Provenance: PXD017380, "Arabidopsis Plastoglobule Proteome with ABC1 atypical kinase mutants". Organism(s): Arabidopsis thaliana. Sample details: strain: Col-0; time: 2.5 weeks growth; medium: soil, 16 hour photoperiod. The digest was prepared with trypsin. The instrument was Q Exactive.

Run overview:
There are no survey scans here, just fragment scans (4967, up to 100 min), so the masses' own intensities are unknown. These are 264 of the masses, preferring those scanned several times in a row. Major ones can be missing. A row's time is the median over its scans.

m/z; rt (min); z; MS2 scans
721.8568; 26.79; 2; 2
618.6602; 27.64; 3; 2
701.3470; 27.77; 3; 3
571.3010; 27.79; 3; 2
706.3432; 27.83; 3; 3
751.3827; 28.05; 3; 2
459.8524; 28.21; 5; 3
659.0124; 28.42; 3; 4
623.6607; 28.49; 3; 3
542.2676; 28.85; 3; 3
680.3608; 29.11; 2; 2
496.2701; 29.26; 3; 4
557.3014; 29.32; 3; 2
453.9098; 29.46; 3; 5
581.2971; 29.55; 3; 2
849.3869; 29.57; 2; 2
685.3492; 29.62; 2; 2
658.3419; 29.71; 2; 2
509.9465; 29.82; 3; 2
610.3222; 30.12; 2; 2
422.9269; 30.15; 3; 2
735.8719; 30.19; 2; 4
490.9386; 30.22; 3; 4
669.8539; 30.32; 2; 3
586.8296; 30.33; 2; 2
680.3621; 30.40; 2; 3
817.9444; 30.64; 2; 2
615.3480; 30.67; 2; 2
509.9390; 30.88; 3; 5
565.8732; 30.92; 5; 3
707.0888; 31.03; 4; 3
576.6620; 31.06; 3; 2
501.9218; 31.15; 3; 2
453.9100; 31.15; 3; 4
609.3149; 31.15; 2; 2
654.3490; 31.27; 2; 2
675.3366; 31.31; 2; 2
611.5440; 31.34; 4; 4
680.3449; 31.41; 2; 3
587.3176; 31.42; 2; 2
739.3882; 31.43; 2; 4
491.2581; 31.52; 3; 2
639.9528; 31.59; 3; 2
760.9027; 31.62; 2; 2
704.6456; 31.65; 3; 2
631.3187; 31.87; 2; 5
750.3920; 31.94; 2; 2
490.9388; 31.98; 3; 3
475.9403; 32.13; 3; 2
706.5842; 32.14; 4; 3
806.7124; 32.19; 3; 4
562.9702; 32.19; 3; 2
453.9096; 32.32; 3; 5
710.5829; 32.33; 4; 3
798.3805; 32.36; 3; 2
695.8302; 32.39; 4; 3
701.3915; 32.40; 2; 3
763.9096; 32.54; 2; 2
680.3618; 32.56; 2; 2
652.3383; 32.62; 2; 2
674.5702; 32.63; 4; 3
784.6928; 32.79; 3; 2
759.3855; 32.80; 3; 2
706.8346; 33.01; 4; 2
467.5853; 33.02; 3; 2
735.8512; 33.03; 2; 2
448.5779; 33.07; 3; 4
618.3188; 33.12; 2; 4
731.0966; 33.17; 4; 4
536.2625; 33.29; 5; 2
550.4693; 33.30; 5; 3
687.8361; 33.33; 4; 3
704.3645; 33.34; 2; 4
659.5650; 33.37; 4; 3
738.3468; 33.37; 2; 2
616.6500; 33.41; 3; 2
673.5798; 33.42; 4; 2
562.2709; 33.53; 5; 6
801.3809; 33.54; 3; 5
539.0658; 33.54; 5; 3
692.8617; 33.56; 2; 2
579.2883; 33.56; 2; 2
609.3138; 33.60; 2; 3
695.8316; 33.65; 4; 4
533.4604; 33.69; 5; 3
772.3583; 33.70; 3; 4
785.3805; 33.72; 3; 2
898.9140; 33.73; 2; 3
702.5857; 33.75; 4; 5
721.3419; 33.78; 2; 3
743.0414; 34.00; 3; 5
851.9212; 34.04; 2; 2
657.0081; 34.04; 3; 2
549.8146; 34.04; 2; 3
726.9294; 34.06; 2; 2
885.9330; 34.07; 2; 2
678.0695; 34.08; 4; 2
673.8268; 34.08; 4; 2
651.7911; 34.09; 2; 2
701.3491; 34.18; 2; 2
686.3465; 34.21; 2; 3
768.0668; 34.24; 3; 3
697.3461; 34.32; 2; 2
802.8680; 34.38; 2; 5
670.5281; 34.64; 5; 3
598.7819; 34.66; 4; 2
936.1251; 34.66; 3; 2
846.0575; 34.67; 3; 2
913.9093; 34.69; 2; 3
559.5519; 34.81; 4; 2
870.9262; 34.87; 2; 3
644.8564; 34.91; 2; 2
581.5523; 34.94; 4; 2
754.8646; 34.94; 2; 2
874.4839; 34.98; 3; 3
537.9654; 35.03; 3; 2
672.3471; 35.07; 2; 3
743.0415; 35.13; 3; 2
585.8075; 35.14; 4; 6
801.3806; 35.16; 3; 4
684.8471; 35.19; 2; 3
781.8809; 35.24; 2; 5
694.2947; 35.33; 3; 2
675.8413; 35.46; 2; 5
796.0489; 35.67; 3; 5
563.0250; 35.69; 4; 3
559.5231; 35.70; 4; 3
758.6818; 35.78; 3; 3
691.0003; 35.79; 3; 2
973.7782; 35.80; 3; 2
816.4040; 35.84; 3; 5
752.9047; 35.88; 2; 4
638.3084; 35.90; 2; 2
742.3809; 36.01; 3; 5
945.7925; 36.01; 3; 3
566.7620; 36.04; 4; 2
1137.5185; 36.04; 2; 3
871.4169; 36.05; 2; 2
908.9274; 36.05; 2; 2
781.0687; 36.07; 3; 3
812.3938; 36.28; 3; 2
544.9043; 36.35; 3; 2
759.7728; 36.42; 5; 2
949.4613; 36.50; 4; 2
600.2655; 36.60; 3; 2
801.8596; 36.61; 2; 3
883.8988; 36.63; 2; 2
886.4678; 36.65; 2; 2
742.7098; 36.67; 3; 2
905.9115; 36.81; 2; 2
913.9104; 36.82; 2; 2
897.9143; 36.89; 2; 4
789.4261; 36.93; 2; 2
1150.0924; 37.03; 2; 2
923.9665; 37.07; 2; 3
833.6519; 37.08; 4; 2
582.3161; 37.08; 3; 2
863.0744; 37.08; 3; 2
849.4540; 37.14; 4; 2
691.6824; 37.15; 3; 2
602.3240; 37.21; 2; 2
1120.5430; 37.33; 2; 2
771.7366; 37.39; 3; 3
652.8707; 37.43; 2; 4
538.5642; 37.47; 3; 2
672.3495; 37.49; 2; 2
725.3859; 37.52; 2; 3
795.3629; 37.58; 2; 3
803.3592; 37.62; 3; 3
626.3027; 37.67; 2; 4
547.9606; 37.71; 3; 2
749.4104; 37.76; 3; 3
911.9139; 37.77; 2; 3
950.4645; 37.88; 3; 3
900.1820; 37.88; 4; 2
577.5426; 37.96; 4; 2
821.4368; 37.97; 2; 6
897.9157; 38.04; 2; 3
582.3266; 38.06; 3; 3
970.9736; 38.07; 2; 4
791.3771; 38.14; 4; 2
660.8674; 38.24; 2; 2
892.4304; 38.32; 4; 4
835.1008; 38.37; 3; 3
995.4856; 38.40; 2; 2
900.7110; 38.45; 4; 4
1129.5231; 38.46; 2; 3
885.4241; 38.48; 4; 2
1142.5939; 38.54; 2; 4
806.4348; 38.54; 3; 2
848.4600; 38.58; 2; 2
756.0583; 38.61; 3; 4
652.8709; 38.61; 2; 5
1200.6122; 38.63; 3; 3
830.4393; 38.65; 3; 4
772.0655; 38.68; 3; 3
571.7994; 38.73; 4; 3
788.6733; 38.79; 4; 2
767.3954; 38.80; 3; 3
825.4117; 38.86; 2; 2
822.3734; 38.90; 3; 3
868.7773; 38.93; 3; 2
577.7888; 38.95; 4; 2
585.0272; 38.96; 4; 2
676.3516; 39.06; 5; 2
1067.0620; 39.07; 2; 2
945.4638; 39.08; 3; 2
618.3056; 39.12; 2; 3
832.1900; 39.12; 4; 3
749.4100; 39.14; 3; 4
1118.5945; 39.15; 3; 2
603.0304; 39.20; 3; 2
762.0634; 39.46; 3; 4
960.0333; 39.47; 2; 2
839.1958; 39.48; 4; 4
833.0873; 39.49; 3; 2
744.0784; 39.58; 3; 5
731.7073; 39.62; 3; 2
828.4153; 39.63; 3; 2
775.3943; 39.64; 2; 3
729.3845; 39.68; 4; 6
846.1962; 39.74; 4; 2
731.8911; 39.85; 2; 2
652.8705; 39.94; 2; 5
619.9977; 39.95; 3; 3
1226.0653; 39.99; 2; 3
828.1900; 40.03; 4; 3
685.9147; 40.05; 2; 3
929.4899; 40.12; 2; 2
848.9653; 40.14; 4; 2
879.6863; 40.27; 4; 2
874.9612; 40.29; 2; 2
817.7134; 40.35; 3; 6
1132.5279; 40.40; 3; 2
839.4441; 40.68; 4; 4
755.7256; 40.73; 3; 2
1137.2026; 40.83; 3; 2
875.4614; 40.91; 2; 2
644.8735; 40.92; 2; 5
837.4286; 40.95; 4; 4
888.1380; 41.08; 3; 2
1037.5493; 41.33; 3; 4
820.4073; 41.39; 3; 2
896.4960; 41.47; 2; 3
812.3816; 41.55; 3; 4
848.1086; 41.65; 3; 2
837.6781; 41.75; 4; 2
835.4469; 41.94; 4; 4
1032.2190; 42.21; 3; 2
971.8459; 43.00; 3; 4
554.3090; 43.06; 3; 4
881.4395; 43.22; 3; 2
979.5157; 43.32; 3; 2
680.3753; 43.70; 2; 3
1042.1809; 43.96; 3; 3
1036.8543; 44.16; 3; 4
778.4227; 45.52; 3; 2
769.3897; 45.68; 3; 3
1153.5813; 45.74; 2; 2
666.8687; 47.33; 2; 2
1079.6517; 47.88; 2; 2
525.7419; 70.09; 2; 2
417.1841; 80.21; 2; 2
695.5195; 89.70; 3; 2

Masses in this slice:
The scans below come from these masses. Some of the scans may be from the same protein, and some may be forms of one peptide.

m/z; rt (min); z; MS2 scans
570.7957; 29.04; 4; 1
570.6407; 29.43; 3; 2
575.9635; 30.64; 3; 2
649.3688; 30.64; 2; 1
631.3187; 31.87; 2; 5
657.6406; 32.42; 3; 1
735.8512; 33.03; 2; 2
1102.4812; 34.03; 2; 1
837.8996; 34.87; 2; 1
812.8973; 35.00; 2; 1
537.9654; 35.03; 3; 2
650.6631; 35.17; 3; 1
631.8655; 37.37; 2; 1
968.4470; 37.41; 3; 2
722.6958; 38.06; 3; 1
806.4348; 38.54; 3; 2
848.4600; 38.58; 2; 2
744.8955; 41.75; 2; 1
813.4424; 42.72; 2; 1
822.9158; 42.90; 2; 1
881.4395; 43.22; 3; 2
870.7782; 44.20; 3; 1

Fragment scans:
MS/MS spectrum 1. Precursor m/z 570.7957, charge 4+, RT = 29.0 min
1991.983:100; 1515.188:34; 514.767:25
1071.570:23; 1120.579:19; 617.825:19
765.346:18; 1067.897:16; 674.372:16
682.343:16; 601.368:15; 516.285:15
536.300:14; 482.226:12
Rank 1: EKYETNPALYGELAK(+57.02)GQSPK
Match probability: 35%
Other possibilities: EKYETNPALYGE(+57.02)LAKGQSPK - 5%; something unlisted - 60%
Same sequence; the site is what is uncertain.
Protein: Beta carbonic anhydrase 1, chloroplastic (BCA1, P27140) (or a close relative), if the peptide is right
Assignments (top candidate): 514.767 (b9-H2O++), 516.285 (y5), 536.300 (y10++), 617.825 (y11++), 674.372 (y12++), 765.346 (b6), 1071.570 (y10)

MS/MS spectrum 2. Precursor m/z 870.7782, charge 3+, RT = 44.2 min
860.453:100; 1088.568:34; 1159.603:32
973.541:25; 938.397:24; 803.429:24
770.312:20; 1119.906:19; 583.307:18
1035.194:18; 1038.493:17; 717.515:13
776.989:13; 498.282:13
Rank 1: SVPQDWNEVPVSIADLGGTEIDLR
Match probability: 60%
Other possibilities: something unlisted - 40%
Protein: PsbP domain-containing protein 4, chloroplastic (PPD4, O49292), if the peptide is right
Assignments: 770.312 (int PQDWNE), 803.429 (y7), 860.453 (y8), 938.397 (b8-H2O), 973.541 (y9), 1088.568 (y10), 1159.603 (y11)

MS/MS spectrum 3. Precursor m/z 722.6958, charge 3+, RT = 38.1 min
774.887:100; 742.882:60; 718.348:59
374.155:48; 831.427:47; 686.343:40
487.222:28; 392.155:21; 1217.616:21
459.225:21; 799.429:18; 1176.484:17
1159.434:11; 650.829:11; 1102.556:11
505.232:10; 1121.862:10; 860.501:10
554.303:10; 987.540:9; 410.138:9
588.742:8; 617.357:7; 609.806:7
Rank 1: EFDLILAM(+15.99)DDQNKEDILK
Match probability: 90%
Other possibilities: none
Protein: ADP-ribosyl cyclase/cyclic ADP-ribose hydrolase (B7U881)
Assignments: 392.155 (b3), 487.222 (b4-H2O), 505.232 (b4), 617.357 (y5), 686.343 (y12-CH4SO++), 718.348 (y12++), 774.887 (y13++), 799.429 (y14-CH4SO++), 831.427 (y14++), 987.540 (y8), 1102.556 (y9), 1217.616 (y10)

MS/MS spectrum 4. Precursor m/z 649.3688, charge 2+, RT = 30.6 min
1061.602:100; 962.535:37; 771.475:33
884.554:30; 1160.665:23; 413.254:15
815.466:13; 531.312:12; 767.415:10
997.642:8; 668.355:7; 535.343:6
Rank 1: HVVFGQVVKGLD
Match probability: 99%
Other possibilities: none
Protein: Peptidyl-prolyl cis-trans isomerase CYP18-4 (CYP18-4, Q42406)
Assignments: 531.312 (y5), 668.355 (b6), 767.415 (b7), 815.466 (y8), 962.535 (y9), 1061.602 (y10), 1160.665 (y11)

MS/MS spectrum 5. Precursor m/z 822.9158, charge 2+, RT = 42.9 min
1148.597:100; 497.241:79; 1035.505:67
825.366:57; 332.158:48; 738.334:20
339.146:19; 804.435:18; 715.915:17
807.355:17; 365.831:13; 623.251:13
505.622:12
Rank 1: SGGHGVGWSPIIPYAF
Match probability: 90%
Other possibilities: none
Protein: PsbP domain-containing protein 4, chloroplastic (PPD4, O49292)
Assignments: 339.146 (b4), 497.241 (y4), 738.334 (b8), 807.355 (b9-H2O), 825.366 (b9), 1035.505 (b11), 1148.597 (b12)

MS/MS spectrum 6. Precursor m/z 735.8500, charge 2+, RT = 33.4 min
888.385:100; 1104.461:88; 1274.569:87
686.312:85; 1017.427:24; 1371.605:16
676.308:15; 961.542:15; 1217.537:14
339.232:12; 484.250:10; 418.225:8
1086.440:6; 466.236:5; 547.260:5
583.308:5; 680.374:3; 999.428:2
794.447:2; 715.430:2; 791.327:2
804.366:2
Rank 1: VPGLSEPDEEGWR
Match probability: 99%
Other possibilities: none
Protein: PsbP domain-containing protein 4, chloroplastic (PPD4, O49292)
Assignments: 418.225 (y3), 547.260 (y4), 583.308 (b6), 676.308 (y5), 680.374 (b7), 686.312 (y12++), 791.327 (y6), 888.385 (y7), 999.428 (y8-H2O), 1017.427 (y8), 1086.440 (y9-H2O), 1104.461 (y9), 1217.537 (y10), 1274.569 (y11), 1371.605 (y12)

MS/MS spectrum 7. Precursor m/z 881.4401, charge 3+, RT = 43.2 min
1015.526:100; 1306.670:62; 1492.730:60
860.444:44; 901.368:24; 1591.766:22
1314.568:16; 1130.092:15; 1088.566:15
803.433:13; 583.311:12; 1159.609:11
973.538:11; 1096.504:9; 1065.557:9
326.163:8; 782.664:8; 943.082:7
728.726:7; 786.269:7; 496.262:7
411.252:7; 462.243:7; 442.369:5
Rank 1: no confident match

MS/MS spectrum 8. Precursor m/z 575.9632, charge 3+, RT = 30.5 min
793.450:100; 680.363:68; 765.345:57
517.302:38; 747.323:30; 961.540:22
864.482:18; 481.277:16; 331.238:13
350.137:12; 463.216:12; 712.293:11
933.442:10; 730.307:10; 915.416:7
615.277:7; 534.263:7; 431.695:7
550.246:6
Rank 1: EKYETNPALYGELAK
Match probability: 99%
Other possibilities: none
Protein: Beta carbonic anhydrase 1, chloroplastic (BCA1, P27140) (or a close relative)
Assignments: 331.238 (y3), 350.137 (int YGE), 431.695 (b7++), 481.277 (y9++), 517.302 (y5), 550.246 (b4), 680.363 (y6), 747.323 (b6-H2O), 765.345 (b6), 793.450 (y7), 864.482 (y8), 915.416 (b8-H2O), 933.442 (b8), 961.540 (y9)

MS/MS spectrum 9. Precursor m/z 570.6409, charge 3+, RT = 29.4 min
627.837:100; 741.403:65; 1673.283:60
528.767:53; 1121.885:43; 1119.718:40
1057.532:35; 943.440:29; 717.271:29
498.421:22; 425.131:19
Rank 1: VENIVVIGH(+57.02)SAC(+57.02)GGIK
Match probability: 30%
Other possibilities: something unlisted - 70%
Protein: Beta carbonic anhydrase 1, chloroplastic (BCA1, P27140) (or a close relative), if the peptide is right
Assignments: 528.767 (y10++), 627.837 (y12++), 741.403 (y14++), 943.440 (y9)

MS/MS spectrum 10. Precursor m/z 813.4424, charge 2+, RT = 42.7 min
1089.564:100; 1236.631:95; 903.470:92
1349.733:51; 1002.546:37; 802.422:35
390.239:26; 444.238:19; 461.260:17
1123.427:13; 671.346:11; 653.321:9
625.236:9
Rank 1: LYLFSVTGNGLQWK
Match probability: 99%
Other possibilities: none
Protein: PsbP domain-containing protein 4, chloroplastic (PPD4, O49292)
Assignments: 390.239 (b3), 461.260 (y3), 802.422 (y7), 903.470 (y8), 1002.546 (y9), 1089.564 (y10), 1236.631 (y11), 1349.733 (y12)

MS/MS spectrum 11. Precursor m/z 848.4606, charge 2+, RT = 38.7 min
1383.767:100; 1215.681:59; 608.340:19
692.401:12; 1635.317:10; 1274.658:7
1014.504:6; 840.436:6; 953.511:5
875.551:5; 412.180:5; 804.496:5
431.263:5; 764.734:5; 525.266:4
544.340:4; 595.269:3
Rank 1: NPTPAPNEALFLLNGK
Match probability: 90%
Other possibilities: none
Protein: Probable plastid-lipid-associated protein 1, chloroplastic (PAP1, O81439)
Assignments: 431.263 (y4), 525.266 (int PNEAL), 544.340 (y5), 608.340 (y11++), 804.496 (y7), 875.551 (y8), 1215.681 (y11), 1383.767 (y13)

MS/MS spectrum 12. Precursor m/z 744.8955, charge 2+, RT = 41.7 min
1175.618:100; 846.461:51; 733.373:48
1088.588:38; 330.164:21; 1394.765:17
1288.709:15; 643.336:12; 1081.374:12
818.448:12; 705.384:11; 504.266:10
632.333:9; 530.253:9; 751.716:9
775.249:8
Rank 1: AEISELITQLES(+27.99)K
Match probability: 85%
Other possibilities: something unlisted - 15%
Protein: Probable plastid-lipid-associated protein 1, chloroplastic (PAP1, O81439)
Assignments: 504.266 (y4), 530.253 (b5), 632.333 (y5), 643.336 (b6), 733.373 (y6), 846.461 (y7), 1088.588 (y9), 1175.618 (y10), 1288.709 (y11)

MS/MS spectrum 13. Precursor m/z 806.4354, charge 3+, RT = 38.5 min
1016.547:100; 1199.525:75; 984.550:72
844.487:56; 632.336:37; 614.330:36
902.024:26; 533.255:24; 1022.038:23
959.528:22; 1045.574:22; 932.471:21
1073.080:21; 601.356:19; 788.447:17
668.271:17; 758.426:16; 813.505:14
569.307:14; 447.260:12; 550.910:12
Rank 1: no confident match

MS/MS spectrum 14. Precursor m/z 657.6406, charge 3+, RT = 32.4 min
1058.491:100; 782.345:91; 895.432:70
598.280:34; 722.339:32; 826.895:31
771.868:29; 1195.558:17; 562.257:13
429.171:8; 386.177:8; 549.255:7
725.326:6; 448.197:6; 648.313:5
Rank 1: DGQQVTFHYIGYNESGR
Match probability: 99%
Other possibilities: none
Protein: Peptidyl-prolyl cis-trans isomerase FKBP20-2, chloroplastic (FKBP20-2, Q0WRJ7)
Assignments: 429.171 (b4), 448.197 (int FHY), 562.257 (y5), 598.280 (y10++), 722.339 (y12++), 725.326 (y6), 771.868 (y13++), 782.345 (y7), 826.895 (y14-H2O++), 895.432 (y8), 1058.491 (y9), 1195.558 (y10)

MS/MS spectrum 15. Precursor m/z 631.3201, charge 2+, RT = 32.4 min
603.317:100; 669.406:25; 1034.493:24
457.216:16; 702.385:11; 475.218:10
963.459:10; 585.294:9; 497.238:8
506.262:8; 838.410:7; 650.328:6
Rank 1: NIANM(+15.99)VPPFDK
Match probability: 99%
Other possibilities: none
Protein: Beta carbonic anhydrase 1, chloroplastic (BCA1, P27140) (or a close relative)
Assignments: 506.262 (y4), 585.294 (y5-H2O), 603.317 (y5), 702.385 (y6), 963.459 (y8), 1034.493 (y9)

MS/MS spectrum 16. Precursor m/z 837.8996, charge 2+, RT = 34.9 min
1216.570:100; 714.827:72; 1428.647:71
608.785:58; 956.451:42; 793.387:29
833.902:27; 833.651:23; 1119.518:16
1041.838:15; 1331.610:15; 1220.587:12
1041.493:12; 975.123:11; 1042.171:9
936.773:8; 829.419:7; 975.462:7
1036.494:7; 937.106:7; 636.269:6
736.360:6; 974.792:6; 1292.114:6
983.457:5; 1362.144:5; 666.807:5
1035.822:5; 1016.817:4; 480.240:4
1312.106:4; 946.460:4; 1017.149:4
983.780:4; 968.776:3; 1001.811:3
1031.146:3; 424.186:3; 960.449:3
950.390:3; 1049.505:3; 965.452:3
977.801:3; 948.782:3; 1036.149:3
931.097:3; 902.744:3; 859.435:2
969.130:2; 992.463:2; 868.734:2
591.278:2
Rank 1: FVPDPYYGGAQGFEK
Match probability: 99%
Other possibilities: none
Protein: ADP-ribosyl cyclase/cyclic ADP-ribose hydrolase (B7U881)
Assignments: 424.186 (int PYY), 480.240 (y4), 591.278 (y5-NH3), 608.785 (y11++), 636.269 (int PDPYY), 714.827 (y13++), 736.360 (y7), 793.387 (y8), 956.451 (y9), 1119.518 (y10), 1216.570 (y11), 1331.610 (y12), 1428.647 (y13)

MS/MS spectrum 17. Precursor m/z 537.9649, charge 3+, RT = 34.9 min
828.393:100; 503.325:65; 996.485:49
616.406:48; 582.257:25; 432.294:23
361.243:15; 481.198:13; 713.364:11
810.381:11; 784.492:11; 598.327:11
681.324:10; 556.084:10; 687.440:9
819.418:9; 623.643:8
Rank 1: FVTHIDDPAIAALTK
Match probability: 99%
Other possibilities: none
Protein: Methyltransferase type 11 domain-containing protein (At4g29590, A0A178UTX2)
Assignments: 361.243 (y3), 503.325 (y5), 598.327 (b5), 616.406 (y6), 687.440 (y7), 713.364 (b6), 784.492 (y8), 810.381 (b7-H2O), 828.393 (b7), 996.485 (b9)

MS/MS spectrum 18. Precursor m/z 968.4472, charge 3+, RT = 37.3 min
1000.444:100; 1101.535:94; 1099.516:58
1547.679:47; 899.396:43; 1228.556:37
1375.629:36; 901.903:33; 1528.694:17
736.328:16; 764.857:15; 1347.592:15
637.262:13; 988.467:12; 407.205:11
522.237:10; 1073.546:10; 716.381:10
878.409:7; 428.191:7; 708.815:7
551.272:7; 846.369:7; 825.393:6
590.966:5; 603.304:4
Rank 1: LPDSFRPSSNPGTGDFEVTYVDDTMR
Match probability: 90%
Other possibilities: none
Protein: Plastid-lipid-associated protein 6, chloroplastic (PAP6, Q9LW57)
Assignments: 407.205 (y3), 522.237 (y4), 551.272 (b10++), 637.262 (y5), 716.381 (b6), 736.328 (y6), 764.857 (b15++), 899.396 (y7), 901.903 (y16++), 1000.444 (y8), 1073.546 (a10), 1099.516 (y9), 1101.535 (b10), 1228.556 (y10), 1375.629 (y11), 1528.694 (b15), 1547.679 (y13)

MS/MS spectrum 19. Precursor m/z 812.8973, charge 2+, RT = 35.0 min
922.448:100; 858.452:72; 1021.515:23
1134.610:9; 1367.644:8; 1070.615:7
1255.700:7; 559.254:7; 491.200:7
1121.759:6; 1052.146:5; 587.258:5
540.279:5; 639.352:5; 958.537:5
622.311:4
Rank 1: M(+15.99)GTNALVPGFEM(+15.99)GIR
Match probability: 60%
Other possibilities: something unlisted - 40%
Protein: Peptidyl-prolyl cis-trans isomerase FKBP20-2, chloroplastic (FKBP20-2, Q0WRJ7), if the peptide is right
Assignments: 491.200 (b5), 540.279 (b6-CH4SO), 587.258 (b6-NH3), 858.452 (y8-CH4SO), 922.448 (y8), 1021.515 (y9), 1134.610 (y10)

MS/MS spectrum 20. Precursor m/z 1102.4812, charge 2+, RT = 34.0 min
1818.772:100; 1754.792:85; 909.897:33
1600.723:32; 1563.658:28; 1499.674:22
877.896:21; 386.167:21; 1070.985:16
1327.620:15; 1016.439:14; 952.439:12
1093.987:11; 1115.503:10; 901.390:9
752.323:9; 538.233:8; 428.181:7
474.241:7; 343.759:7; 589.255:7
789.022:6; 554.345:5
Rank 1: PSSNPGTGDFEVTYVDDTM(+15.99)R
Match probability: 90%
Other possibilities: none
Protein: Plastid-lipid-associated protein 6, chloroplastic (PAP6, Q9LW57)
Assignments: 386.167 (b4), 428.181 (int PGTGD), 538.233 (y4), 589.255 (y5-CH4SO), 752.323 (y6), 877.896 (y16-CH4SO++), 901.390 (y16-NH3++), 909.897 (y16++), 952.439 (y8-CH4SO), 1016.439 (y8), 1115.503 (y9), 1327.620 (y11-CH4SO), 1499.674 (y13-CH4SO), 1563.658 (y13), 1600.723 (y14-CH4SO), 1754.792 (y16-CH4SO), 1818.772 (y16)

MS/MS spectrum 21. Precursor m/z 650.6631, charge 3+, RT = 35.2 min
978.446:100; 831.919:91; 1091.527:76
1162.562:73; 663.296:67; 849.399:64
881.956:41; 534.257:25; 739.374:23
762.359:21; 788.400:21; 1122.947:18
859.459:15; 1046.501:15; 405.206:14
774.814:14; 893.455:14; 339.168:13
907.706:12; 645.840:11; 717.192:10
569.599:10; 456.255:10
Rank 1: STVSVADKAIESVEETER
Match probability: 99%
Other possibilities: none
Protein: Probable plastid-lipid-associated protein 1, chloroplastic (PAP1, O81439)
Assignments: 405.206 (y3), 456.255 (b5-H2O), 534.257 (y4), 645.840 (y11++), 663.296 (y5), 762.359 (y6), 788.400 (y14++), 831.919 (y15++), 849.399 (y7), 859.459 (b9), 978.446 (y8), 1091.527 (y9), 1162.562 (y10)

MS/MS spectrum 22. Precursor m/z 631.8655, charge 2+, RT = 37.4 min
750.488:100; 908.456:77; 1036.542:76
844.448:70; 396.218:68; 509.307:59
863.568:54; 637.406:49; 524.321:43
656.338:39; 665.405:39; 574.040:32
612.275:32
Rank 1: ILKPGGLALM(+15.99)SF
Match probability: 90%
Other possibilities: none
Protein: Methyltransferase type 11 domain-containing protein (At4g29590, A0A178UTX2)
Assignments: 509.307 (int PGGLAL), 750.488 (b8), 863.568 (b9), 908.456 (y9), 1036.542 (y10)

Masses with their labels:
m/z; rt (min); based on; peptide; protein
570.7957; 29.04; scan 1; EKYETNPALYGELAK(+57.02)GQSPK (only a guess); BCA1 (or a close relative), if the peptide is right
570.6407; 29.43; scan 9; VENIVVIGH(+57.02)SAC(+57.02)GGIK (only a guess); BCA1 (or a close relative), if the peptide is right
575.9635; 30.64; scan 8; EKYETNPALYGELAK; BCA1 (or a close relative)
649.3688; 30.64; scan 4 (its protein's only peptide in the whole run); HVVFGQVVKGLD; CYP18-4 (rests on one peptide)
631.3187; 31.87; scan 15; NIANM(+15.99)VPPFDK; BCA1 (or a close relative)
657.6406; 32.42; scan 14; DGQQVTFHYIGYNESGR; FKBP20-2
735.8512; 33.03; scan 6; VPGLSEPDEEGWR; PPD4
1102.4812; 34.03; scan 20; PSSNPGTGDFEVTYVDDTM(+15.99)R; PAP6
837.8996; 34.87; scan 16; FVPDPYYGGAQGFEK; ADP-ribosyl cyclase/cyclic ADP-ribose hydrolase (B7U881)
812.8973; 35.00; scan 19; M(+15.99)GTNALVPGFEM(+15.99)GIR (uncertain); FKBP20-2, if the peptide is right
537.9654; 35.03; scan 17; FVTHIDDPAIAALTK; Methyltransferase type 11 domain-containing protein (A0A178UTX2)
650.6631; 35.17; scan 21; STVSVADKAIESVEETER; PAP1
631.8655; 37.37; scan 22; ILKPGGLALM(+15.99)SF; Methyltransferase type 11 domain-containing protein (A0A178UTX2)
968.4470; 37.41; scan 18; LPDSFRPSSNPGTGDFEVTYVDDTMR; PAP6
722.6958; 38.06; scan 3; EFDLILAM(+15.99)DDQNKEDILK; ADP-ribosyl cyclase/cyclic ADP-ribose hydrolase (B7U881)
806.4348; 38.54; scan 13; no label; -
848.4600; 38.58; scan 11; NPTPAPNEALFLLNGK; PAP1
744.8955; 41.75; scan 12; AEISELITQLES(+27.99)K; PAP1
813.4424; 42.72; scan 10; LYLFSVTGNGLQWK; PPD4
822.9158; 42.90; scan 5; SGGHGVGWSPIIPYAF; PPD4
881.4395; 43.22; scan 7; no label; -
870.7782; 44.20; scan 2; SVPQDWNEVPVSIADLGGTEIDLR (uncertain); PPD4, if the peptide is right

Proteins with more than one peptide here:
- Scans 3 and 16: 2 peptides of ADP-ribosyl cyclase/cyclic ADP-ribose hydrolase (B7U881). These scans cover residues 93-110 and 143-157 of its 1093 residues.
- Scans 5, 6 and 10: 3 peptides of PsbP domain-containing protein 4, chloroplastic (PPD4, O49292). These scans cover residues 82-94, 103-118 and 231-244 of its 260 residues. Scan 2 may belong here too.
- Scans 8 and 15: 2 peptides of Beta carbonic anhydrase 1, chloroplastic (BCA1, P27140). These scans cover residues 142-156 and 190-200 of its 347 residues. Each could also come from a close relative. Scans 1 and 9 may belong here too.
- Scans 11, 12 and 21: 3 peptides of Probable plastid-lipid-associated protein 1, chloroplastic (PAP1, O81439). These scans cover residues 76-93 and 117-145 of its 318 residues.
- Scans 17 and 22: 2 peptides of Methyltransferase type 11 domain-containing protein (At4g29590, A0A178UTX2). These scans cover residues 130-144 and 242-253 of its 317 residues.
- Scans 18 and 20: 2 peptides of Plastid-lipid-associated protein 6, chloroplastic (PAP6, Q9LW57). These scans cover residues 244-269 of its 284 residues.